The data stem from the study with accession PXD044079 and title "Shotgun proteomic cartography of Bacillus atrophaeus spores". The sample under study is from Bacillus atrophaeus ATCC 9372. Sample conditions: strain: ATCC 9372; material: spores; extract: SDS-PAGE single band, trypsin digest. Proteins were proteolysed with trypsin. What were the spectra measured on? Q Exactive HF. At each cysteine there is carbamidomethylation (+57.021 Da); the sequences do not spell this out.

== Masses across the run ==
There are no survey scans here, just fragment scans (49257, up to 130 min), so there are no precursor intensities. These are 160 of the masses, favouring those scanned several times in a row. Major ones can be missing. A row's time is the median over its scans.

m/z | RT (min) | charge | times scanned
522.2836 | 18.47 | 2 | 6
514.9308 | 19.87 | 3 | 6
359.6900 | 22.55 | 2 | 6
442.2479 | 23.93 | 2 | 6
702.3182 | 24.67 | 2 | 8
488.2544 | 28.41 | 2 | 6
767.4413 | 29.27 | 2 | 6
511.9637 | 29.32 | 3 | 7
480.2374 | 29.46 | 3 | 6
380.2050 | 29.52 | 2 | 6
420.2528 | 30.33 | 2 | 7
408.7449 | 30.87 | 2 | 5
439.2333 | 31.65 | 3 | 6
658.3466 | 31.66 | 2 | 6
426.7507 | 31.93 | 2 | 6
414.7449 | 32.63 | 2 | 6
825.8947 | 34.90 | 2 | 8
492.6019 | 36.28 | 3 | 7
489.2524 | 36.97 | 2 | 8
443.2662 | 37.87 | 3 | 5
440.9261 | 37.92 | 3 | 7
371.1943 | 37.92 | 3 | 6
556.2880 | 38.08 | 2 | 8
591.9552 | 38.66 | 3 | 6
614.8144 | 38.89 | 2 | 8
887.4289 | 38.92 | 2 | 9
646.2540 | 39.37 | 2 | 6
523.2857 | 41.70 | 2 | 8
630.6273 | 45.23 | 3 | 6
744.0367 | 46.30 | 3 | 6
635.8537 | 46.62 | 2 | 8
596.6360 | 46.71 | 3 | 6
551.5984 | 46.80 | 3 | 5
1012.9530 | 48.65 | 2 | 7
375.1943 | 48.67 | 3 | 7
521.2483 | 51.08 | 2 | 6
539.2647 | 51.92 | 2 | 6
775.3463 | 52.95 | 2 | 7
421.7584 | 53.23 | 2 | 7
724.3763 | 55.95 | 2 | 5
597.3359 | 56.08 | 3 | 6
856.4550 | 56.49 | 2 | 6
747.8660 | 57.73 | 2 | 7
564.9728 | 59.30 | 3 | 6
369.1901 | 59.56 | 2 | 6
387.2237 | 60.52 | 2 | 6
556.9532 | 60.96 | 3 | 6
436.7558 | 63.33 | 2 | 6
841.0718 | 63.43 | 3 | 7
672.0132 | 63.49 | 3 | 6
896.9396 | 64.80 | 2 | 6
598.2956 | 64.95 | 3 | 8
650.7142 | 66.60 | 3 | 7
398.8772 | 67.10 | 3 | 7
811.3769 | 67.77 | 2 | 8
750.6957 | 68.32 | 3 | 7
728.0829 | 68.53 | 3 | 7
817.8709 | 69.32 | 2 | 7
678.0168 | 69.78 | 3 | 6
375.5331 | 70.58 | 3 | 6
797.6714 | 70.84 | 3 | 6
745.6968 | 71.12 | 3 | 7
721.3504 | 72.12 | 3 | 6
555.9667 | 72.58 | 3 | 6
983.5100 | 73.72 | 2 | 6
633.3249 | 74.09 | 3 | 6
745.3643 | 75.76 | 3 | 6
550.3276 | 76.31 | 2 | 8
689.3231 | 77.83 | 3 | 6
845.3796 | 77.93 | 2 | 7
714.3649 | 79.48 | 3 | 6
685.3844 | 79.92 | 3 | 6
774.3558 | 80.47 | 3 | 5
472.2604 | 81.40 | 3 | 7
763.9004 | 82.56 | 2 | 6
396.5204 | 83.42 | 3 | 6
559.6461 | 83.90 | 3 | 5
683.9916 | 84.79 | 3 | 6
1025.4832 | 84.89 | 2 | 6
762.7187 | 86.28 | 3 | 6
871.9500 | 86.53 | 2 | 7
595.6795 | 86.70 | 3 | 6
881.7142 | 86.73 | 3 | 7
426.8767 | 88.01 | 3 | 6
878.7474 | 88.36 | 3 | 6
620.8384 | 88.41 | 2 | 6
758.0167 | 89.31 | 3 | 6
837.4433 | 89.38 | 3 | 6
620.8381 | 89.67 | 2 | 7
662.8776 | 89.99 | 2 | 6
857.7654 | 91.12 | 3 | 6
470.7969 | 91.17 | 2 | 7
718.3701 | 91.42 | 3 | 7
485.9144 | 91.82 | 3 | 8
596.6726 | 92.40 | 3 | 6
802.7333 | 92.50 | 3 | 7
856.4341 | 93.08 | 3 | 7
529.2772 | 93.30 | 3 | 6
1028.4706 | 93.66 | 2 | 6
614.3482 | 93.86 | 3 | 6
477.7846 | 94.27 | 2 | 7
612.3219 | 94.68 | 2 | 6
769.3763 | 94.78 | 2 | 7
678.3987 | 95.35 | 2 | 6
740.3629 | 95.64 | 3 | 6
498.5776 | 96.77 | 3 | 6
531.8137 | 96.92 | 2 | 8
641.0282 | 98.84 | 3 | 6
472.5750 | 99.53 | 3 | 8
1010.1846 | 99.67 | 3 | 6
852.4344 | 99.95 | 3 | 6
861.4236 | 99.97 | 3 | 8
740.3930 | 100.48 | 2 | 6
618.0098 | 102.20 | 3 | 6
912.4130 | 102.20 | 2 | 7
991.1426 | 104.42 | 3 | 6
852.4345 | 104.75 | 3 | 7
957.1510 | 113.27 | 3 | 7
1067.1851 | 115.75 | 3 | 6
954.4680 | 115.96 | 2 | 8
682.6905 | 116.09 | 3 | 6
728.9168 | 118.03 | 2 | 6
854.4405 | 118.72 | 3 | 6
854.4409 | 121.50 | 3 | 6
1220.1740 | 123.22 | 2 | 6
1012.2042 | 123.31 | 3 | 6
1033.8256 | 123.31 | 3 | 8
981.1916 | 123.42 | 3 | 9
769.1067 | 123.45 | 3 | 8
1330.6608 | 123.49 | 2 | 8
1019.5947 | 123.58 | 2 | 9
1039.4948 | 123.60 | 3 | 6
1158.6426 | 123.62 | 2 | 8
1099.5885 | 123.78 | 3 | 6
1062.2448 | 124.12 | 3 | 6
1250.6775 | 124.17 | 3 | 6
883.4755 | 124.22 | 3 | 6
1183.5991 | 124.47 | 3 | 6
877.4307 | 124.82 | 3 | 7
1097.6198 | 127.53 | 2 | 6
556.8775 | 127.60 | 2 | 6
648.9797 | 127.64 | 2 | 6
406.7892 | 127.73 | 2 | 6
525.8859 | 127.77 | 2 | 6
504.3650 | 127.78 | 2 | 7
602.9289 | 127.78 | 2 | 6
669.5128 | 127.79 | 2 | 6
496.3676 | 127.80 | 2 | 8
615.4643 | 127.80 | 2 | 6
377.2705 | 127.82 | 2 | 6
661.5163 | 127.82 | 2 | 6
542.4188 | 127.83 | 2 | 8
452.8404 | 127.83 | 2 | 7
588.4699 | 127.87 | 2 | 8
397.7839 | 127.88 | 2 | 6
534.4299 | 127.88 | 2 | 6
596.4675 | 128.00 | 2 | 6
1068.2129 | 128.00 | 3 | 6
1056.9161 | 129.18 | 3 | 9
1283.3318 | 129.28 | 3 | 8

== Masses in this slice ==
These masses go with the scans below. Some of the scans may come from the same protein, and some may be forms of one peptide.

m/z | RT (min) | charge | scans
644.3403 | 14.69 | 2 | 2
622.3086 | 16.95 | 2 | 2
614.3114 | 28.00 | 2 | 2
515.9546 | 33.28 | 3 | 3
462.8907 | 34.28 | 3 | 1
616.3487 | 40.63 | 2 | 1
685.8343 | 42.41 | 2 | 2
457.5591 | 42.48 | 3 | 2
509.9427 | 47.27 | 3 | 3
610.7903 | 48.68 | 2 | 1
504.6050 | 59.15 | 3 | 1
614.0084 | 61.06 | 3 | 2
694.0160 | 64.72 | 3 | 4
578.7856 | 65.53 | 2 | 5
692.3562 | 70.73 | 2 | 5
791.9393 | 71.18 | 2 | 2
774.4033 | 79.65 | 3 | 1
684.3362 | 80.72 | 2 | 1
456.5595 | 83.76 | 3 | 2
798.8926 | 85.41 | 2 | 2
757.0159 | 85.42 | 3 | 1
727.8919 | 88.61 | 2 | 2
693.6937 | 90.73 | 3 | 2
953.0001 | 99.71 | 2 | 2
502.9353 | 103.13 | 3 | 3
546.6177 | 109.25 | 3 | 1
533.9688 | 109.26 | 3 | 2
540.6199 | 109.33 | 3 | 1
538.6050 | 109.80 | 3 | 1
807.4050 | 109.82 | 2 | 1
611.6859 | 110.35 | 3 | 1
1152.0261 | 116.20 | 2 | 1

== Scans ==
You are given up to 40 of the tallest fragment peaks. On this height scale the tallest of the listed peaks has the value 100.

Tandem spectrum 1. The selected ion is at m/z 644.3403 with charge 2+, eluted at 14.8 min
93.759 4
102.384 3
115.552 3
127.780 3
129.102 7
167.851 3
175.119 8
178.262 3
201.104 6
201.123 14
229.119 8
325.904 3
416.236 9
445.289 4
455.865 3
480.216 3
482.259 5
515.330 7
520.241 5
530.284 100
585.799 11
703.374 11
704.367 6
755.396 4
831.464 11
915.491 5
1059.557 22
What each peak is: 175.119 (y1) | 201.123 (a2) | 229.119 (b2) | 416.236 (y7(2+)) | 445.289 (y4) | 530.284 (y9(2+)) | 585.799 (y10-18(2+)) | 703.374 (y6) | 831.464 (y7) | 1059.557 (y9)
Peptide: VEPMKEEAAKR
Probability correct: 99%
Competing matches: none

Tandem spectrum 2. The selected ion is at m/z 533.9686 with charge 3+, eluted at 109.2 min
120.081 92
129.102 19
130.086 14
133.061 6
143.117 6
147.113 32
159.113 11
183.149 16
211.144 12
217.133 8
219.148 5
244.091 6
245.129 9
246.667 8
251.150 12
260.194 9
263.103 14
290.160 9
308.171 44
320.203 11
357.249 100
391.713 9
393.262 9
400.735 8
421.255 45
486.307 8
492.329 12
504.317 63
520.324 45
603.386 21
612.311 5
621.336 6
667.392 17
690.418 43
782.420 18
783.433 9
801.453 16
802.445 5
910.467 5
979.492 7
What each peak is: 120.081 (immonium F) | 129.102 (y1-18) | 130.086 (y1-17) | 143.117 (a2) | 147.113 (y1) | 183.149 (int PL-28) | 211.144 (int PL) | 217.133 (int FP-28) | 244.091 (int DQ) | 245.129 (int FP) | 251.150 (int IH) | 260.194 (y2) | 263.103 (int FD) | 290.160 (b3-18) | 308.171 (b3) | 357.249 (y3) | 391.713 (b7(2+)) | 393.262 (a4) | 400.735 (y7-18(2+)) | 421.255 (b4) | 486.307 (y4-18) | 492.329 (a5) | 504.317 (y4) | 520.324 (b5) | 603.386 (y5) | 667.392 (b6) | 690.418 (y6) | 782.420 (b7) | 801.453 (y7-17) | 979.492 (b9-18)
Peptide: GIHLVFDQSVFPLK
Probability correct: 99%
Competing matches: none

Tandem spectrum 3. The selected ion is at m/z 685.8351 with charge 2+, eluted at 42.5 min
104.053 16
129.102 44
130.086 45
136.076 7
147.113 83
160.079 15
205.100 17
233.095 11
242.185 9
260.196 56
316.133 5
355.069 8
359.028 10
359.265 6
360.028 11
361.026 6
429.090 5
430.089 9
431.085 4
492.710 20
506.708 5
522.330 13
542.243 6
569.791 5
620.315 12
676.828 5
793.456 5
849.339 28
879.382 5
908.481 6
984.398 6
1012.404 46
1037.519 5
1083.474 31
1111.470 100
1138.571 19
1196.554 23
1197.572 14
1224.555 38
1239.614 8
What each peak is: 104.053 (immonium M) | 129.102 (y1-18) | 130.086 (y1-17) | 136.076 (immonium Y) | 147.113 (y1) | 205.100 (a2) | 233.095 (b2) | 242.185 (y2-18) | 260.196 (y2) | 316.133 (b3-18) | 359.265 (y3) | 506.708 (b8(2+)) | 522.330 (y4) | 569.791 (y9(2+)) | 620.315 (y10(2+)) | 676.828 (prec-18(2+)) | 793.456 (y6) | 849.339 (b7) | 908.481 (y7) | 1012.404 (b8) | 1037.519 (y8) | 1083.474 (a9) | 1111.470 (b9) | 1138.571 (y9) | 1196.554 (a10) | 1224.555 (b10) | 1239.614 (y10)
Peptide: MTTEDRDYVIK
Probability correct: 99%
Competing matches: none

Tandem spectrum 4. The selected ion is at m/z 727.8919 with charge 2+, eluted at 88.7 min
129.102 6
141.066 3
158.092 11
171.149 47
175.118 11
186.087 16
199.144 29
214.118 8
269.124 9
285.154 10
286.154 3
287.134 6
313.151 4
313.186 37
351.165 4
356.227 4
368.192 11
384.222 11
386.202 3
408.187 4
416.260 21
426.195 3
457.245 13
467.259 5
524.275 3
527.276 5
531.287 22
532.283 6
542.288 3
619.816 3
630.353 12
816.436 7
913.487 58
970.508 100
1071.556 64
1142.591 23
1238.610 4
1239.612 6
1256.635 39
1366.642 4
What each peak is: 158.092 (y1-17) | 171.149 (a2) | 175.118 (y1) | 186.087 (int NA) | 199.144 (b2) | 214.118 (int VN) | 269.124 (int NAT-18) | 285.154 (int VNA) | 286.154 (int WV) | 287.134 (int NAT) | 313.186 (b3) | 356.227 (a4) | 384.222 (b4) | 386.202 (int VNAT) | 416.260 (y3) | 457.245 (y7(2+)) | 467.259 (b5-18) | 527.276 (y9-18(2+)) | 531.287 (y4) | 542.288 (b6) | 619.816 (y11-18(2+)) | 630.353 (y5) | 816.436 (y6) | 913.487 (y7) | 970.508 (y8) | 1071.556 (y9) | 1142.591 (y10) | 1239.612 (y11-17) | 1256.635 (y11)
Peptide: VVNATGPWVDQLR
Probability correct: 99%
Competing matches: none

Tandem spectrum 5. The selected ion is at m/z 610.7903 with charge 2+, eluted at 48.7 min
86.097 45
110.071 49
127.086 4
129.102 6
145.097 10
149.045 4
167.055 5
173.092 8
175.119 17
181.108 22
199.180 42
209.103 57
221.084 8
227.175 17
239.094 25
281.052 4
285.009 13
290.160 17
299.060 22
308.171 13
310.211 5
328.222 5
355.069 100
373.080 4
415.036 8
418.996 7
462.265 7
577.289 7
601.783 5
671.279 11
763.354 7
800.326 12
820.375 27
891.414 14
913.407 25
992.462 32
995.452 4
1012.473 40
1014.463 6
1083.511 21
What each peak is: 86.097 (immonium L/I) | 110.071 (immonium H) | 175.119 (y1) | 181.108 (a2) | 209.103 (b2) | 290.160 (b3-18) | 308.171 (b3) | 601.783 (prec-18(2+)) | 671.279 (y5) | 800.326 (y6) | 913.407 (y7) | 995.452 (y8-17) | 1012.473 (y8) | 1083.511 (y9)
Peptide: HAVIEYMSDR
Probability correct: 99%
Competing matches: none

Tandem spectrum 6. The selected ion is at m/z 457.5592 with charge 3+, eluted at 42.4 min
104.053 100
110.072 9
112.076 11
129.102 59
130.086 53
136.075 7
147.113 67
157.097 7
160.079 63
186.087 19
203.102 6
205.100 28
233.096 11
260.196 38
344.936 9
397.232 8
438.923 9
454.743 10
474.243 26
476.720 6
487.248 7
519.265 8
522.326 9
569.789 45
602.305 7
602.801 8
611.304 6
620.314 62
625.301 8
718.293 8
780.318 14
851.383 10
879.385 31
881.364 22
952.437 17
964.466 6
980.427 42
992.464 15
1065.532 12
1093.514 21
Same neutral mass as scan 3, at another charge and at about the same time. The peaks in common include that scan's b2, y1, y2, y4, y9(2+) and y10(2+).
What each peak is: 104.053 (immonium M) | 129.102 (y1-18) | 130.086 (y1-17) | 136.075 (immonium Y) | 147.113 (y1) | 203.102 (int TT) | 205.100 (a2) | 233.096 (b2) | 260.196 (y2) | 397.232 (y6(2+)) | 454.743 (y7(2+)) | 519.265 (y8(2+)) | 522.326 (y4) | 569.789 (y9(2+)) | 611.304 (y10-18(2+)) | 620.314 (y10(2+))
Peptide: MTTEDRDYVIK
Probability correct: 99%
Competing matches: none

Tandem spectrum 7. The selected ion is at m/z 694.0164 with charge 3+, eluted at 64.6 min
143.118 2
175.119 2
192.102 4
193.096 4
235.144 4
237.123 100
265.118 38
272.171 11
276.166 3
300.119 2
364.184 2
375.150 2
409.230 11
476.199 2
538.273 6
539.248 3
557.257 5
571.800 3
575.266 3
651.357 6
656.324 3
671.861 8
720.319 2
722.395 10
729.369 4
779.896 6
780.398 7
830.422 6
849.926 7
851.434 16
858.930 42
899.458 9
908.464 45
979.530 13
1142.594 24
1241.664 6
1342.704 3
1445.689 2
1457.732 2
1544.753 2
What each peak is: 175.119 (y1) | 237.123 (a2) | 265.118 (b2) | 272.171 (y2) | 364.184 (b3) | 375.150 (int GTTD) | 409.230 (y3) | 538.273 (y4) | 571.800 (y9(2+)) | 651.357 (y5) | 671.861 (y11(2+)) | 720.319 (b7-18) | 722.395 (y6) | 729.369 (y12(2+)) | 779.896 (y13(2+)) | 780.398 (y13(2+) iso1) | 830.422 (y14(2+)) | 849.926 (y15-18(2+)) | 851.434 (y7) | 858.930 (y15(2+)) | 899.458 (y16-18(2+)) | 908.464 (y16(2+)) | 979.530 (y8) | 1142.594 (y9) | 1241.664 (y10) | 1342.704 (y11) | 1457.732 (y12)
Peptide: TYVGTTDTVYKEALEHPR
Probability correct: 99%
Competing matches: none

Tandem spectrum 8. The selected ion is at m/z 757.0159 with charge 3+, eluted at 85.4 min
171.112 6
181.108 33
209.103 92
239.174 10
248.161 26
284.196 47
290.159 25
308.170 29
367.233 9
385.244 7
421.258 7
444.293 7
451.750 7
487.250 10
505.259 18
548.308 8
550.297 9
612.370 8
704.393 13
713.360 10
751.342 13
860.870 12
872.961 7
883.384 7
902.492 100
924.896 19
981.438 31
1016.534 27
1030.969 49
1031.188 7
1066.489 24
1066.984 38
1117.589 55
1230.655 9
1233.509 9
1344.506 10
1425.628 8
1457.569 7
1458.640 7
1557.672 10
What each peak is: 171.112 (int AV) | 181.108 (a2) | 209.103 (b2) | 248.161 (y2) | 284.196 (int AVI) | 290.159 (b3-18) | 308.170 (b3) | 421.258 (b4) | 487.250 (y4-18) | 505.259 (y4) | 550.297 (b5) | 713.360 (b6) | 751.342 (prec-17(3+)) | 924.896 (y14(2+)) | 981.438 (y15(2+)) | 1030.969 (y16(2+)) | 1066.489 (y17(2+)) | 1066.984 (y17(2+) iso1) | 1425.628 (y11)
Peptide: HAVIEYMSDRFNWDEQTK
Probability correct: 99%
Competing matches: none

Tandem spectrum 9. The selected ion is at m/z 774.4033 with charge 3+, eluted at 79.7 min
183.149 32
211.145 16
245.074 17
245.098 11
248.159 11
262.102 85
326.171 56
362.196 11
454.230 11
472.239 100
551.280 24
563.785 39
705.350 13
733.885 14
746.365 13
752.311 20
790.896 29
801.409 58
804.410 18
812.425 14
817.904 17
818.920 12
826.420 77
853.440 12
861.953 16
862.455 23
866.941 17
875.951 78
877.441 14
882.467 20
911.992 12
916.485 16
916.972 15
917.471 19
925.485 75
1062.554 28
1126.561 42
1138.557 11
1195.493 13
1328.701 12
What each peak is: 183.149 (int PL-28) | 211.145 (int PL) | 245.074 (y2-17) | 262.102 (y2) | 326.171 (int PLD) | 362.196 (b3-18) | 454.230 (y4-18) | 472.239 (y4) | 746.365 (b6) | 790.896 (b13(2+)) | 817.904 (b14-17(2+)) | 826.420 (b14(2+)) | 866.941 (b15-18(2+)) | 875.951 (b15(2+)) | 916.485 (b16-18(2+)) | 916.972 (b16-17(2+)) | 917.471 (b16-17(2+) iso1) | 925.485 (b16(2+)) | 1328.701 (b11)
Peptide: NKHTQHLNELLHDAVVPLDQ
Probability correct: 90%
Competing matches: none
Probable second peptide in the scan: ANSGHPGMPM(ox)GAAPM(ox)AYTLWTK (3+, m/z 774.36): 248.159 (y2) | 752.311 (b8) | 882.467 (y7) | 1126.561 (y9) | 1195.493 (b13)

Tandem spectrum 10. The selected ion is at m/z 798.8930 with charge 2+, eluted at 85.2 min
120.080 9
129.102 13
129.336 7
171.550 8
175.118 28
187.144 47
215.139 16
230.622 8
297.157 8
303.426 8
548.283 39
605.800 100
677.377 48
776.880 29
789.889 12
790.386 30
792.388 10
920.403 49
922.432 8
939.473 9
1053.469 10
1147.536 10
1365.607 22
What each peak is: 120.080 (immonium F) | 175.118 (y1) | 187.144 (a2) | 215.139 (b2) | 548.283 (y8(2+)) | 605.800 (y9(2+)) | 677.377 (y5) | 789.889 (prec-18(2+)) | 790.386 (prec-17(2+)) | 792.388 (y6) | 920.403 (b8) | 922.432 (y7-17) | 939.473 (y7) | 1147.536 (b10) | 1365.607 (y11-17)
Peptide: TIGDDRFDLNFQR
Probability correct: 99%
Competing matches: none

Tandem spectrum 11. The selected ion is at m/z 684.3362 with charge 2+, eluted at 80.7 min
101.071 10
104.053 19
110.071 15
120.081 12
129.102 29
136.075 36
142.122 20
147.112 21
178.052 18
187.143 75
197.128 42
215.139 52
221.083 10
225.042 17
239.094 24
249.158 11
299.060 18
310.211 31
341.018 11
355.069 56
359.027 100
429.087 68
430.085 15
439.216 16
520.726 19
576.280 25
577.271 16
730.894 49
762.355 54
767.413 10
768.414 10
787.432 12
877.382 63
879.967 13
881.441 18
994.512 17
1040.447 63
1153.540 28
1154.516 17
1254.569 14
What each peak is: 110.071 (immonium H) | 129.102 (y1-18) | 136.075 (immonium Y) | 147.112 (y1) | 187.143 (a2) | 197.128 (b2-18) | 215.139 (b2) | 310.211 (b3-18) | 439.216 (y3) | 520.726 (y7(2+)) | 576.280 (y4) | 577.271 (y8(2+)) | 762.355 (y5) | 877.382 (y6) | 1040.447 (y7) | 1153.540 (y8) | 1254.569 (y9)
Peptide: ITLYDWHYEK
Probability correct: 99%
Competing matches: none

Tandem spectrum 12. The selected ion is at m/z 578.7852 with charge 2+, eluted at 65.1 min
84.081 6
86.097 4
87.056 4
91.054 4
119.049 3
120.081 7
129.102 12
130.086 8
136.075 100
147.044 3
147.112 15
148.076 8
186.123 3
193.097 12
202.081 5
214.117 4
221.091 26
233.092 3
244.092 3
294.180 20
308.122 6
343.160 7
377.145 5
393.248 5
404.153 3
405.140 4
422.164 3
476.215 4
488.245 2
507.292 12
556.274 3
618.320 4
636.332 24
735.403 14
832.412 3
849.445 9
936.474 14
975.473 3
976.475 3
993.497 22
What each peak is: 84.081 (immonium K-17) | 87.056 (immonium N) | 120.081 (immonium F) | 129.102 (y1-18) | 130.086 (y1-17) | 136.075 (immonium Y) | 147.112 (y1) | 186.123 (int NV-28) | 193.097 (a2) | 202.081 (int SN) | 214.117 (int NV) | 221.091 (b2) | 244.092 (int EN) | 294.180 (y2) | 308.122 (b3) | 343.160 (int NVE) | 393.248 (y3) | 404.153 (b4-18) | 405.140 (b4-17) | 422.164 (b4) | 488.245 (y9-18(2+)) | 507.292 (y4) | 618.320 (y5-18) | 636.332 (y5) | 735.403 (y6) | 832.412 (y7-17) | 849.445 (y7) | 936.474 (y8) | 976.475 (y9-17) | 993.497 (y9)
Peptide: YGSNVENVFK
Probability correct: 99%
Competing matches: none

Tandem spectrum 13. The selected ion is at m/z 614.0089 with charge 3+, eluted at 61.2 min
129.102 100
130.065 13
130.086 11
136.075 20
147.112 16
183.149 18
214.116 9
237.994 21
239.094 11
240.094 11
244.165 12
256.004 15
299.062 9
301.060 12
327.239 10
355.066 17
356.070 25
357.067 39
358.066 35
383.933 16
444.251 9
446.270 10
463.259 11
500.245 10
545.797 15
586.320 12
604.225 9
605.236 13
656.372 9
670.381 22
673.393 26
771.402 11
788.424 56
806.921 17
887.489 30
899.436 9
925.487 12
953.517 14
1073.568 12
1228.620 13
What each peak is: 129.102 (y1-18) | 130.065 (y2-17(2+)) | 130.086 (y1-17) | 147.112 (y1) | 327.239 (b3) | 444.251 (y7(2+)) | 656.372 (y5-17) | 670.381 (b7) | 673.393 (y5) | 771.402 (y6-17) | 788.424 (y6) | 806.921 (y14(2+)) | 887.489 (y7) | 953.517 (b9) | 1073.568 (y8)
Peptide: KVVNATGPWVDQLREK
Probability correct: 99%
Competing matches: none

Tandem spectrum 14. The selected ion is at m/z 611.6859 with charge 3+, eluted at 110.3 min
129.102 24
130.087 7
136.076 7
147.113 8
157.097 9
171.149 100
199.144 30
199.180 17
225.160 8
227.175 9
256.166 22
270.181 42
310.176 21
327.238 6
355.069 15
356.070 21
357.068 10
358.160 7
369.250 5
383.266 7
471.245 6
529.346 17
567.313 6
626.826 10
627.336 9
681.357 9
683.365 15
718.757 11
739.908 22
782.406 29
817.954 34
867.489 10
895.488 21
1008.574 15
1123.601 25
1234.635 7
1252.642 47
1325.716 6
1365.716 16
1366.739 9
What each peak is: 129.102 (y1-18) | 130.087 (y1-17) | 136.076 (immonium Y) | 147.113 (y1) | 157.097 (int VG) | 171.149 (a2) | 199.144 (b2) | 199.180 (int LI-28) | 227.175 (int LI) | 256.166 (b3) | 270.181 (int GVL) | 310.176 (y2) | 358.160 (int IED) | 369.250 (int VGVL) | 383.266 (int GVLI) | 471.245 (int LIED) | 567.313 (y4) | 626.826 (y10(2+)) | 681.357 (y5) | 683.365 (y11(2+)) | 739.908 (y12(2+)) | 782.406 (y6) | 817.954 (y14(2+)) | 867.489 (y15(2+)) | 895.488 (y7) | 1008.574 (y8) | 1123.601 (y9) | 1234.635 (y10-18) | 1252.642 (y10) | 1365.716 (y11)
Peptide: VVGVLIEDLLTNKEYK
Probability correct: 99%
Competing matches: none

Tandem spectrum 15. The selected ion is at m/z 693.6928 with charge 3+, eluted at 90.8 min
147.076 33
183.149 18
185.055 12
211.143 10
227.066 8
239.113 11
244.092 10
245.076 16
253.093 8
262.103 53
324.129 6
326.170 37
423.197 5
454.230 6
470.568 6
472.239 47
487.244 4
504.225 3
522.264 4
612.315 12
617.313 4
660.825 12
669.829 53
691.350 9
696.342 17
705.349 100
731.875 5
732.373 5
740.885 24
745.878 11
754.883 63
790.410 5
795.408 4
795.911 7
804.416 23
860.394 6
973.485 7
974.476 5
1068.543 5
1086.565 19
Against scan 9, this peptide measures about 242.13 Da lighter. Recurring here: that scan's y2 and y4. Moved by the same mass, divided by the ion's charge: that scan's b6 to 504.225 (b4 here), b11 to 1086.565 (b9 here), b13(2+) to 669.829 (b11(2+) here), b14(2+) to 705.349 (b12(2+) here), b15(2+) to 754.883 (b13(2+) here).
What each peak is: 147.076 (y1) | 183.149 (int PL-28) | 211.143 (int PL) | 239.113 (b2) | 244.092 (y2-18) | 245.076 (y2-17) | 253.093 (int HD) | 262.103 (y2) | 324.129 (int HDA) | 326.170 (int PLD) | 423.197 (int HDAV) | 454.230 (y4-18) | 472.239 (y4) | 487.244 (b8(2+)) | 504.225 (b4) | 612.315 (b10(2+)) | 617.313 (b5) | 660.825 (b11-18(2+)) | 669.829 (b11(2+)) | 696.342 (b12-18(2+)) | 705.349 (b12(2+)) | 731.875 (y13(2+)) | 732.373 (y13(2+) iso1) | 745.878 (b13-18(2+)) | 754.883 (b13(2+)) | 795.408 (b14-18(2+)) | 795.911 (b14-18(2+) iso1) | 804.416 (b14(2+)) | 860.394 (b7) | 973.485 (b8) | 1086.565 (b9)
Peptide: HTQHLNELLHDAVVPLDQ
Probability correct: 99%
Competing matches: none

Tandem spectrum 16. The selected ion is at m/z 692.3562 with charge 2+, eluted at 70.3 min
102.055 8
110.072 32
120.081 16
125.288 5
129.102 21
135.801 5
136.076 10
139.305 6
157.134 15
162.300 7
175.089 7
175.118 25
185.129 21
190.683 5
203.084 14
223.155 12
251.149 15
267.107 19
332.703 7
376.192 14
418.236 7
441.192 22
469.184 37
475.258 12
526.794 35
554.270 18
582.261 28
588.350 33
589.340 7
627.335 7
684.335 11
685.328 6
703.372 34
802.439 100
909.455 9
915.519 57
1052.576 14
What each peak is: 102.055 (immonium E) | 110.072 (immonium H) | 175.089 (a2) | 175.118 (y1) | 203.084 (b2) | 223.155 (int HI-28) | 251.149 (int HI) | 267.107 (int EH) | 376.192 (y3) | 441.192 (a4) | 469.184 (b4) | 475.258 (y4) | 526.794 (y9(2+)) | 554.270 (a5) | 582.261 (b5) | 588.350 (y5) | 703.372 (y6) | 802.439 (y7) | 909.455 (b8) | 915.519 (y8) | 1052.576 (y9)
Peptide: MAEHIVDLVSNR
Probability correct: 99%
Competing matches: none

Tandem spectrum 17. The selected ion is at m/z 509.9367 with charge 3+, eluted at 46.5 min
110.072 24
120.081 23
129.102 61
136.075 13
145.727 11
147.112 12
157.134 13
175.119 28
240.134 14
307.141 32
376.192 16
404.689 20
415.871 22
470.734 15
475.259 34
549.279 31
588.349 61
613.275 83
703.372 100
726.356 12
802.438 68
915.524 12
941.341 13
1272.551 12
Compared with scan 16, the neutral mass is about 144.09 Da heavier. The peaks in common include that scan's y1, y3, y4, y5, y6, y7 and y8. Moved by the same mass: that scan's b4 to 613.275 (b5 here), b5 to 726.356 (b6 here).
What each peak is: 110.072 (immonium H) | 175.119 (y1) | 307.141 (b5(2+)) | 376.192 (y3) | 470.734 (b8(2+)) | 475.259 (y4) | 549.279 (b5-64) | 588.349 (y5) | 613.275 (b5) | 703.372 (y6) | 726.356 (b6) | 802.438 (y7) | 915.524 (y8)
Peptide: KM(ox)AEHIVDLVSNR
Probability correct: 99%
Competing matches: none

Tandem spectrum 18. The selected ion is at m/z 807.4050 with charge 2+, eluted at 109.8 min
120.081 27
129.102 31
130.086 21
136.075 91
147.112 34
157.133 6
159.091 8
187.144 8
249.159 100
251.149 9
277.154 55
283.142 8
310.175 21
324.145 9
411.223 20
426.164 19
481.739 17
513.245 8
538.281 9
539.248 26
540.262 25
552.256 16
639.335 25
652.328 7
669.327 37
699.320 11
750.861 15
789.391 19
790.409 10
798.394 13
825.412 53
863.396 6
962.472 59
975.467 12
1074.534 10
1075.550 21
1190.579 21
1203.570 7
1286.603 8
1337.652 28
What each peak is: 120.081 (immonium F) | 129.102 (y1-18) | 130.086 (y1-17) | 136.075 (immonium Y) | 147.112 (y1) | 159.091 (immonium W) | 249.159 (a2) | 251.149 (int IH) | 277.154 (b2) | 310.175 (y2) | 324.145 (int HW) | 411.223 (y3) | 426.164 (int YFD) | 481.739 (y7(2+)) | 513.245 (int FDIH) | 538.281 (y8(2+)) | 539.248 (b4) | 540.262 (y4) | 552.256 (int DIHW) | 639.335 (y5) | 652.328 (b5) | 669.327 (y10(2+)) | 750.861 (y11(2+)) | 789.391 (b6) | 798.394 (prec-18(2+)) | 825.412 (y6) | 962.472 (y7) | 975.467 (b7) | 1074.534 (b8) | 1075.550 (y8) | 1190.579 (y9) | 1203.570 (b9) | 1286.603 (b10-18) | 1337.652 (y10)
Peptide: LYFDIHWVETYK
Probability correct: 99%
Competing matches: none

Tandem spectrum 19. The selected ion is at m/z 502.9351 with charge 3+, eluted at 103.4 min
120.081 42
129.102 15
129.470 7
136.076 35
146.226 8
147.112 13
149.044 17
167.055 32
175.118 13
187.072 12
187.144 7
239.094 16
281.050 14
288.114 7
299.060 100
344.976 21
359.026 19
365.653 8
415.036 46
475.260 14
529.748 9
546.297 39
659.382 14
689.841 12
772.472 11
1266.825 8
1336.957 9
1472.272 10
What each peak is: 136.076 (immonium Y) | 175.118 (y1) | 187.072 (b2) | 475.260 (y4) | 546.297 (y5) | 659.382 (y6) | 772.472 (y7)
Peptide: DAVQSAYLLAQATR
Probability correct: 90%
Competing matches: none

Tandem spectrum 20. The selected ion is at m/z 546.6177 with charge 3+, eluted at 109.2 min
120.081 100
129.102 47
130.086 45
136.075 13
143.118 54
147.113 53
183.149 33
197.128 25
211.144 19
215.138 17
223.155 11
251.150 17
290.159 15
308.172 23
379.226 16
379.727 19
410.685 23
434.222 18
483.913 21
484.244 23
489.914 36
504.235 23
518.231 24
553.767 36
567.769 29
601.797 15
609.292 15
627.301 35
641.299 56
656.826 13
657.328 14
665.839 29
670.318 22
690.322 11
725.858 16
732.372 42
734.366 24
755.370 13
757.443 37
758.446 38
Against scan 2, this peptide measures about 37.95 Da heavier. Shared peaks include scan 2's b3 and y1. Moved by the same mass, divided by the ion's charge: scan 2's b7(2+) to 410.685.
What each peak is: 120.081 (immonium F) | 129.102 (y1-18) | 130.086 (y1-17) | 143.118 (a2) | 147.113 (y1) | 183.149 (int PL-28) | 211.144 (int PL) | 223.155 (int IH-28) | 251.150 (int IH) | 290.159 (b3-18) | 308.172 (b3) | 410.685 (b7(2+)) | 489.914 (y12(3+)) | 518.231 (b9(2+)) | 567.769 (b10(2+)) | 609.292 (y10(2+)) | 641.299 (b11(2+)) | 657.328 (y11-17(2+)) | 665.839 (y11(2+)) | 725.858 (y12-17(2+)) | 734.366 (y12(2+))
Peptide: GIHLVFDQSVFPLK with a calcium ion in place of two protons (+37.947 Da) (unlocalised)
Probability correct: 90%
Competing matches: none

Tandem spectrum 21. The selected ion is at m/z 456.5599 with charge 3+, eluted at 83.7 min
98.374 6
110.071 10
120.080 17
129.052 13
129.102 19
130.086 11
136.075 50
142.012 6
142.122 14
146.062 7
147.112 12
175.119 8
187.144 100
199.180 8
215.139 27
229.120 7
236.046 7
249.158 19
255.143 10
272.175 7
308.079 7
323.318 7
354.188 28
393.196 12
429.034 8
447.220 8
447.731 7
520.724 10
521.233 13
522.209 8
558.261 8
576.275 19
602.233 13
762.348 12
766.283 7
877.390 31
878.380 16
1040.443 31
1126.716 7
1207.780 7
Same neutral mass as scan 11, at another charge, but 3 min later. Recurring here: scan 11's b2, y1, y4, y5, y6, y7 and y7(2+).
What each peak is: 110.071 (immonium H) | 129.102 (y1-18) | 130.086 (y1-17) | 136.075 (immonium Y) | 147.112 (y1) | 187.144 (a2) | 215.139 (b2) | 520.724 (y7(2+)) | 558.261 (y4-18) | 576.275 (y4) | 602.233 (int YDWH) | 762.348 (y5) | 877.390 (y6) | 1040.443 (y7)
Peptide: ITLYDWHYEK
Probability correct: 99%
Competing matches: none

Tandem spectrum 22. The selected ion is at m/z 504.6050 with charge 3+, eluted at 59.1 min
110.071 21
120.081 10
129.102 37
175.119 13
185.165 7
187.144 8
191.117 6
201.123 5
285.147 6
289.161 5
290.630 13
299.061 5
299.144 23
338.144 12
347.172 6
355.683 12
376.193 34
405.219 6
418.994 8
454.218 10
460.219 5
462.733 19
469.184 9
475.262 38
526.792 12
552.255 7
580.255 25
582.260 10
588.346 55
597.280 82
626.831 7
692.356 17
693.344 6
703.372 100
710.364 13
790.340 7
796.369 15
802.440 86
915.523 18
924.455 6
Compared with scan 17, this peptide measures about 16.00 Da lighter. Shared peaks include that scan's y1, y3, y4, y5, y6, y7 and y8. Moved by the same mass, divided by the ion's charge: that scan's b5 to 597.280, b5(2+) to 299.144, b6 to 710.364, b8(2+) to 462.733.
What each peak is: 110.071 (immonium H) | 175.119 (y1) | 289.161 (y2) | 290.630 (b5-17(2+)) | 299.144 (b5(2+)) | 338.144 (int AEH) | 347.172 (b6-17(2+)) | 355.683 (b6(2+)) | 376.193 (y3) | 405.219 (b7(2+)) | 454.218 (b8-17(2+)) | 460.219 (b4) | 462.733 (b8(2+)) | 469.184 (int MAEH) | 475.262 (y4) | 526.792 (y9(2+)) | 580.255 (b5-17) | 588.346 (y5) | 597.280 (b5) | 626.831 (y11(2+)) | 692.356 (y12(2+)) | 693.344 (b6-17) | 703.372 (y6) | 710.364 (b6) | 802.440 (y7) | 915.523 (y8) | 924.455 (b8)
Peptide: KMAEHIVDLVSNR
Probability correct: 99%
Competing matches: none

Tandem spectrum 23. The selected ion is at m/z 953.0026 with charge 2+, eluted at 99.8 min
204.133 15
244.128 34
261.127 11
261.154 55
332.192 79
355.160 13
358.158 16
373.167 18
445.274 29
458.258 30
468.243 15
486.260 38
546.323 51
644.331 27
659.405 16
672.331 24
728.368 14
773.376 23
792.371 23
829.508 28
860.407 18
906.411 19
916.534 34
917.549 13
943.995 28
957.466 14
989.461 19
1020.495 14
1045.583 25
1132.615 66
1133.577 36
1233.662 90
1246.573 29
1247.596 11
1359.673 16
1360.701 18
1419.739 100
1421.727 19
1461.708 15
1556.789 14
What each peak is: 204.133 (y2) | 244.128 (b2) | 261.154 (y3) | 332.192 (y4) | 355.160 (b3-18) | 358.158 (int DEI) | 373.167 (b3) | 445.274 (y5) | 458.258 (a4) | 468.243 (b4-18) | 486.260 (b4) | 546.323 (y6) | 659.405 (y7) | 672.331 (b5) | 773.376 (b6) | 829.508 (y9) | 860.407 (b7) | 916.534 (y10) | 943.995 (prec-18(2+)) | 989.461 (b8) | 1045.583 (y11) | 1132.615 (y12) | 1233.662 (y13) | 1246.573 (b11) | 1359.673 (b12) | 1419.739 (y14) | 1556.789 (b14-17)
Peptide: KDEIWTSESGLITIAGGK
Probability correct: 99%
Competing matches: none

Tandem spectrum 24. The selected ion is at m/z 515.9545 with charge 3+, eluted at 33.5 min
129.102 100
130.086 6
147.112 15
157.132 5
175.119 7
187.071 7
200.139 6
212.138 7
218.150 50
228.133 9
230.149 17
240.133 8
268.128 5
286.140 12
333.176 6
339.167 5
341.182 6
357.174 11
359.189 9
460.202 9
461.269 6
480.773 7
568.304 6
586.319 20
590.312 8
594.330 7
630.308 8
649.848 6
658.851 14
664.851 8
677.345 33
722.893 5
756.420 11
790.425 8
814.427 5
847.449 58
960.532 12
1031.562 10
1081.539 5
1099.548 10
What each peak is: 129.102 (y1-18) | 130.086 (y1-17) | 147.112 (y1) | 187.071 (int EG) | 200.139 (y2-18) | 212.138 (b2-18) | 218.150 (y2) | 228.133 (int GVA) | 230.149 (b2) | 268.128 (int EGV-18) | 286.140 (int EGV) | 333.176 (y3) | 341.182 (b3-18) | 357.174 (int EGVA) | 359.189 (b3) | 460.202 (int SEKD) | 461.269 (y4) | 480.773 (y9(2+)) | 568.304 (b6-18) | 586.319 (b6) | 590.312 (y5) | 594.330 (y12(2+)) | 649.848 (y13-18(2+)) | 658.851 (y13(2+)) | 664.851 (b13(2+)) | 677.345 (y6) | 722.893 (y14(2+)) | 756.420 (b8) | 790.425 (y7) | 847.449 (y8) | 960.532 (y9) | 1031.562 (y10)
Peptide: TKEGVAIGLSEKDAK
Probability correct: 99%
Competing matches: none

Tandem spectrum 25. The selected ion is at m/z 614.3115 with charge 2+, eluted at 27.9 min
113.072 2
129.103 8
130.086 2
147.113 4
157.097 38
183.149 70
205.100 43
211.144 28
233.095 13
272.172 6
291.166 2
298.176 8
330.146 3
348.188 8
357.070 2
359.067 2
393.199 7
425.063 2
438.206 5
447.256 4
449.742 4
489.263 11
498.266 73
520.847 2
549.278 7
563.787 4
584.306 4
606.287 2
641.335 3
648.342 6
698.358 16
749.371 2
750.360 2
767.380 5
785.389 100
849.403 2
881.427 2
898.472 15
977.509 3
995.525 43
What each peak is: 129.103 (y1-18) | 130.086 (y1-17) | 147.113 (y1) | 157.097 (int VG) | 183.149 (int PI-28) | 205.100 (a2) | 211.144 (int PI) | 233.095 (b2) | 291.166 (y3) | 298.176 (int PIS) | 330.146 (b3) | 348.188 (y4) | 393.199 (y9(2+)) | 447.256 (y5) | 449.742 (y10(2+)) | 489.263 (y11-18(2+)) | 498.266 (y11(2+)) | 549.278 (int PISGGH) | 563.787 (y12(2+)) | 641.335 (y7) | 698.358 (y8) | 767.380 (y9-18) | 785.389 (y9) | 898.472 (y10) | 977.509 (y11-18) | 995.525 (y11)
Peptide: TMPISGGHVGGSK
Probability correct: 99%
Competing matches: none

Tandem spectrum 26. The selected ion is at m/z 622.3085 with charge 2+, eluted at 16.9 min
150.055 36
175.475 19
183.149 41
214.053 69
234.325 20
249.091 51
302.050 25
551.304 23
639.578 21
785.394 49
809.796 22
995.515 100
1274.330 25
Against scan 25, the neutral mass is about 15.99 Da heavier. Recurring here: that scan's y9 and y11. Moved by the same mass: scan 25's b2 to 249.091.
What each peak is: 249.091 (b2) | 785.394 (y9) | 995.515 (y11)
Peptide: TM(ox)PISGGHVGGSK
Probability correct: 60%
Competing matches: none

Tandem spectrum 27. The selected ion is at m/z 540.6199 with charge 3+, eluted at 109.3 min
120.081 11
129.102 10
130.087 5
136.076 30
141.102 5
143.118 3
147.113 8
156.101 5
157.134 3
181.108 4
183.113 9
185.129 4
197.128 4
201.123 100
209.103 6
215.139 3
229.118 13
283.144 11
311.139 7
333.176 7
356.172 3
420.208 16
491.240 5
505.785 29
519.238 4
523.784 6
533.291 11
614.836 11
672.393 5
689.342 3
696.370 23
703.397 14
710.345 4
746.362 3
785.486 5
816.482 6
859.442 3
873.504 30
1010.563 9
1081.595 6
What each peak is: 120.081 (immonium F) | 129.102 (y1-18) | 130.087 (y1-17) | 136.076 (immonium Y) | 147.113 (y1) | 181.108 (int AH-28) | 201.123 (a2) | 209.103 (int AH) | 229.118 (b2) | 283.144 (int YF-28) | 311.139 (int YF) | 333.176 (y3) | 356.172 (int FAH) | 420.208 (y4) | 505.785 (y10(2+)) | 519.238 (int YFAH) | 533.291 (y5) | 614.836 (y12(2+)) | 696.370 (y13(2+)) | 703.397 (y7) | 816.482 (y8) | 873.504 (y9) | 1010.563 (y10) | 1081.595 (y11)
Peptide: DLYFAHGLGILSGEK
Probability correct: 99%
Competing matches: none

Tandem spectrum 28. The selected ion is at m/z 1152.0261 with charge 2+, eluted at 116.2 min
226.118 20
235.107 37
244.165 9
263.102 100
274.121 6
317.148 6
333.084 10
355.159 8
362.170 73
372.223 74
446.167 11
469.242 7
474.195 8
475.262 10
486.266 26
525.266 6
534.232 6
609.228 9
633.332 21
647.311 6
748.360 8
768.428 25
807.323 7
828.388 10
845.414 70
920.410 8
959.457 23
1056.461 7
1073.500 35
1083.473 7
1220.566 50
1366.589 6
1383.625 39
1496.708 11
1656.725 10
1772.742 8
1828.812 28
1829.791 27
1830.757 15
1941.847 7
What each peak is: 226.118 (int PQ) | 235.107 (a2) | 263.102 (b2) | 274.121 (int CL) | 333.084 (int GDC) | 362.170 (b3) | 372.223 (y3) | 446.167 (int IGDC) | 469.242 (y4-17) | 474.195 (int NPDF) | 475.262 (b4) | 486.266 (y4) | 633.332 (y5) | 647.311 (b6) | 748.360 (y6) | 807.323 (b7) | 828.388 (y7-17) | 845.414 (y7) | 920.410 (b8) | 959.457 (y8) | 1056.461 (y9-17) | 1073.500 (y9) | 1083.473 (b9) | 1220.566 (y10) | 1366.589 (y11-17) | 1383.625 (y11) | 1496.708 (y12) | 1656.725 (y13) | 1828.812 (y15) | 1941.847 (y16)
Peptide: DFVIGDCLYFNNPDFNPQK
Probability correct: 99%
Competing matches: none

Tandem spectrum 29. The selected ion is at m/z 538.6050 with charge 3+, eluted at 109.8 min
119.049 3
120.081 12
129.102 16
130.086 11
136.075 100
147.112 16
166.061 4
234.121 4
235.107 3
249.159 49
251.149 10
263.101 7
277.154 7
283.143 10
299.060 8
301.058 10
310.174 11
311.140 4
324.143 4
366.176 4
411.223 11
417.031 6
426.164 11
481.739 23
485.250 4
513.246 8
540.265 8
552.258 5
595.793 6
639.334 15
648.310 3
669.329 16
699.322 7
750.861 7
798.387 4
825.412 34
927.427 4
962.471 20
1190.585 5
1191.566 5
Same neutral mass as scan 18, in a different charge state and at about the same time. Recurring here: that scan's y4, y5, y6, y7, y7(2+), y9, y10(2+) and y11(2+).
What each peak is: 120.081 (immonium F) | 129.102 (y1-18) | 130.086 (y1-17) | 136.075 (immonium Y) | 147.112 (y1) | 235.107 (int FD-28) | 249.159 (a2) | 251.149 (int IH) | 263.101 (int FD) | 277.154 (b2) | 283.143 (int YF-28) | 310.174 (y2) | 311.140 (int YF) | 324.143 (int HW) | 366.176 (int DIH) | 411.223 (y3) | 426.164 (int YFD) | 481.739 (y7(2+)) | 513.246 (int FDIH) | 540.265 (y4) | 552.258 (int DIHW) | 595.793 (y9(2+)) | 639.334 (y5) | 669.329 (y10(2+)) | 750.861 (y11(2+)) | 825.412 (y6) | 962.471 (y7) | 1190.585 (y9)
Peptide: LYFDIHWVETYK
Probability correct: 99%
Competing matches: none

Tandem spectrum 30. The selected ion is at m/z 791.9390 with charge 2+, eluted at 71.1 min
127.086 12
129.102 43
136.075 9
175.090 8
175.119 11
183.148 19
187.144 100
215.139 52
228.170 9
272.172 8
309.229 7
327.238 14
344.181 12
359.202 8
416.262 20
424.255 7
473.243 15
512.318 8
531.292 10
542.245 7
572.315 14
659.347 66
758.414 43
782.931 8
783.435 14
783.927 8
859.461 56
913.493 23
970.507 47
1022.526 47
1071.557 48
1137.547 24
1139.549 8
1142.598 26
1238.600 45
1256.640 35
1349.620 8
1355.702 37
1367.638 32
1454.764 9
Compared with scan 4, the neutral mass is about 128.09 Da heavier. Recurring here: that scan's y1, y3, y4, y7, y8, y9, y10 and y11. Shifted by that mass: that scan's b2 to 327.238 (b3 here), b4 to 512.318 (b5 here).
What each peak is: 175.119 (y1) | 228.170 (b2) | 309.229 (b3-18) | 327.238 (b3) | 416.262 (y3) | 424.255 (b4-17) | 512.318 (b5) | 531.292 (y4) | 782.931 (prec-18(2+)) | 783.435 (prec-17(2+)) | 913.493 (y7) | 970.507 (y8) | 1071.557 (y9) | 1142.598 (y10) | 1256.640 (y11) | 1355.702 (y12) | 1454.764 (y13)
Peptide: KVVNATGPWVDQLR
Probability correct: 99%
Competing matches: none
Probable second peptide in the scan: TLETDYTVSVNSPR (2+, m/z 791.39): 215.139 (b2) | 272.172 (y2) | 344.181 (b3) | 359.202 (y3) | 473.243 (y4) | 572.315 (y5) | 659.347 (y6) | 758.414 (y7) | 859.461 (y8) | 1022.526 (y9) | 1137.547 (y10) | 1238.600 (y11) | 1367.638 (y12)

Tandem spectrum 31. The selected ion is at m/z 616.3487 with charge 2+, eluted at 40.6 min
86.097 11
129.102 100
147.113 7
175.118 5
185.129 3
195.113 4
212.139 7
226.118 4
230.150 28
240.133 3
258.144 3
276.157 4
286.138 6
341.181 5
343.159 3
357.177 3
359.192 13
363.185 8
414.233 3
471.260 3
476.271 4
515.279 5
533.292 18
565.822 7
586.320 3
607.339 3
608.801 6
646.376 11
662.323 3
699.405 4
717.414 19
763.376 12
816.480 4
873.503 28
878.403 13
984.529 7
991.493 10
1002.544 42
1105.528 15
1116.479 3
Relative to scan 24, this peptide measures about 314.16 Da lighter. The peaks in common include that scan's b2, b3, b6 and y1. Moved by the same mass: that scan's y5 to 276.157 (y2 here), y6 to 363.185 (y3 here), y7 to 476.271 (y4 here), y8 to 533.292 (y5 here), y9 to 646.376 (y6 here).
What each peak is: 86.097 (immonium L/I) | 129.102 (y1-18) | 147.113 (y1) | 185.129 (int AI) | 212.139 (b2-18) | 230.150 (b2) | 258.144 (y2-18) | 276.157 (y2) | 286.138 (int EGV) | 341.181 (b3-18) | 357.177 (int EGVA) | 359.192 (b3) | 363.185 (y3) | 414.233 (int KEGV) | 476.271 (y4) | 515.279 (b5) | 533.292 (y5) | 565.822 (y11(2+)) | 586.320 (b6) | 607.339 (prec-18(2+)) | 646.376 (y6) | 699.405 (b7) | 717.414 (y7) | 816.480 (y8) | 873.503 (y9) | 984.529 (y10-18) | 1002.544 (y10)
Peptide: TKEGVAIGLSEK
Probability correct: 99%
Competing matches: none

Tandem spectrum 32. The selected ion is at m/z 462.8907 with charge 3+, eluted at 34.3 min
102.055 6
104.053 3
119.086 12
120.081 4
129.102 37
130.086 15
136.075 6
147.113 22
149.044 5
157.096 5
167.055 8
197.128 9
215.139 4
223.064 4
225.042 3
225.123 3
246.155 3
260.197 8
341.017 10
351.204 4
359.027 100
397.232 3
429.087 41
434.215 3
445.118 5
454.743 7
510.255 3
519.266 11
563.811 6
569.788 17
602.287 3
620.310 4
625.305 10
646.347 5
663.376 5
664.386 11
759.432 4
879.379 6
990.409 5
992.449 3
Against scan 6, this peptide measures about 15.99 Da heavier. Recurring here: that scan's y1, y2, y6(2+), y7(2+), y8(2+), y9(2+) and y10(2+).
What each peak is: 102.055 (immonium E) | 104.053 (immonium M) | 129.102 (y1-18) | 130.086 (y1-17) | 136.075 (immonium Y) | 147.113 (y1) | 260.197 (y2) | 397.232 (y6(2+)) | 454.743 (y7(2+)) | 510.255 (y8-18(2+)) | 519.266 (y8(2+)) | 569.788 (y9(2+)) | 620.310 (y10(2+))
Peptide: M(ox)TTEDRDYVIK
Probability correct: 99%
Competing matches: none

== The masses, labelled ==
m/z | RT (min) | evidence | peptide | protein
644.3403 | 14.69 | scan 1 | VEPMKEEAAKR | Glycerol-3-phosphate dehydrogenase (A0ABM5LUL1)
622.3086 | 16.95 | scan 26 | TM(ox)PISGGHVGGSK (uncertain) | Glycerol-3-phosphate dehydrogenase (A0ABM5LUL1), if the peptide is right
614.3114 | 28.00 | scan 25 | TMPISGGHVGGSK | Glycerol-3-phosphate dehydrogenase (A0ABM5LUL1)
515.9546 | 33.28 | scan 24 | TKEGVAIGLSEKDAK | Glycerol-3-phosphate dehydrogenase (A0ABM5LUL1)
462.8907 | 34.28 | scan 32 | M(ox)TTEDRDYVIK | Glycerol-3-phosphate dehydrogenase (A0ABM5LUL1)
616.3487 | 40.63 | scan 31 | TKEGVAIGLSEK | Glycerol-3-phosphate dehydrogenase (A0ABM5LUL1)
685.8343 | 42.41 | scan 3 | MTTEDRDYVIK | Glycerol-3-phosphate dehydrogenase (A0ABM5LUL1)
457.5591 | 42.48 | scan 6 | MTTEDRDYVIK | Glycerol-3-phosphate dehydrogenase (A0ABM5LUL1)
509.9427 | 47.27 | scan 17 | KM(ox)AEHIVDLVSNR | Glycerol-3-phosphate dehydrogenase (A0ABM5LUL1)
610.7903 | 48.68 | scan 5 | HAVIEYMSDR | Glycerol-3-phosphate dehydrogenase (A0ABM5LUL1)
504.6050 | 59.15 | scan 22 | KMAEHIVDLVSNR | Glycerol-3-phosphate dehydrogenase (A0ABM5LUL1)
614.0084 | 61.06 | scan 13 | KVVNATGPWVDQLREK | Glycerol-3-phosphate dehydrogenase (A0ABM5LUL1)
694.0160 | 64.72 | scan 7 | TYVGTTDTVYKEALEHPR | Glycerol-3-phosphate dehydrogenase (A0ABM5LUL1)
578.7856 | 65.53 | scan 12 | YGSNVENVFK | Glycerol-3-phosphate dehydrogenase (A0ABM5LUL1)
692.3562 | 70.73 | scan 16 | MAEHIVDLVSNR | Glycerol-3-phosphate dehydrogenase (A0ABM5LUL1)
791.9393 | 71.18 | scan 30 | KVVNATGPWVDQLR | Glycerol-3-phosphate dehydrogenase (A0ABM5LUL1)
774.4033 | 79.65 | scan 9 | NKHTQHLNELLHDAVVPLDQ | Glycerol-3-phosphate dehydrogenase (A0ABM5LUL1)
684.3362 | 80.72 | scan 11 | ITLYDWHYEK | tgl
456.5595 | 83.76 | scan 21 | ITLYDWHYEK | tgl
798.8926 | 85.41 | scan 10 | TIGDDRFDLNFQR | tgl
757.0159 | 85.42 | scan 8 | HAVIEYMSDRFNWDEQTK | Glycerol-3-phosphate dehydrogenase (A0ABM5LUL1)
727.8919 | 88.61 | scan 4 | VVNATGPWVDQLR | Glycerol-3-phosphate dehydrogenase (A0ABM5LUL1)
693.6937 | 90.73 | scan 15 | HTQHLNELLHDAVVPLDQ | Glycerol-3-phosphate dehydrogenase (A0ABM5LUL1)
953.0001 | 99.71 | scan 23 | KDEIWTSESGLITIAGGK | Glycerol-3-phosphate dehydrogenase (A0ABM5LUL1)
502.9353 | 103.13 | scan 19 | DAVQSAYLLAQATR | tgl
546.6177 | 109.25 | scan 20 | GIHLVFDQSVFPLK plus a calcium ion in place of two protons (+37.947 Da), site not determined | Glycerol-3-phosphate dehydrogenase (A0ABM5LUL1)
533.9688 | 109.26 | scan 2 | GIHLVFDQSVFPLK | Glycerol-3-phosphate dehydrogenase (A0ABM5LUL1)
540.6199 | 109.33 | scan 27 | DLYFAHGLGILSGEK | tgl
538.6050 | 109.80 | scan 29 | LYFDIHWVETYK | Glycerol-3-phosphate dehydrogenase (A0ABM5LUL1)
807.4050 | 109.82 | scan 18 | LYFDIHWVETYK | Glycerol-3-phosphate dehydrogenase (A0ABM5LUL1)
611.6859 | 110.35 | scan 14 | VVGVLIEDLLTNKEYK | Glycerol-3-phosphate dehydrogenase (A0ABM5LUL1)
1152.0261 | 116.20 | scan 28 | DFVIGDCLYFNNPDFNPQK | tgl

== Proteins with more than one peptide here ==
- Scans 1, 2, 3, 4, 5, 6, 7, 8, 9, 12, 13, 14, 15, 16, 17, 18, 20, 22, 23, 24, 25, 29, 30, 31 and 32: 20 peptides of Glycerol-3-phosphate dehydrogenase (BATR1942_02250, A0ABM5LUL1). These scans cover residues 206-221, 226-241, 255-268, 290-318, 358-375, 381-393, 409-421, 431-445, 451-460, 462-472 and 505-554 of its 554 residues. Scan 26 may belong here too.
- Scans 10, 11, 19, 21, 27 and 28: 5 peptides of Protein-glutamine gamma-glutamyltransferase (tgl, A0ABN3ZEE8). These scans cover residues 131-153, 163-181, 195-209 and 221-234 of its 245 residues.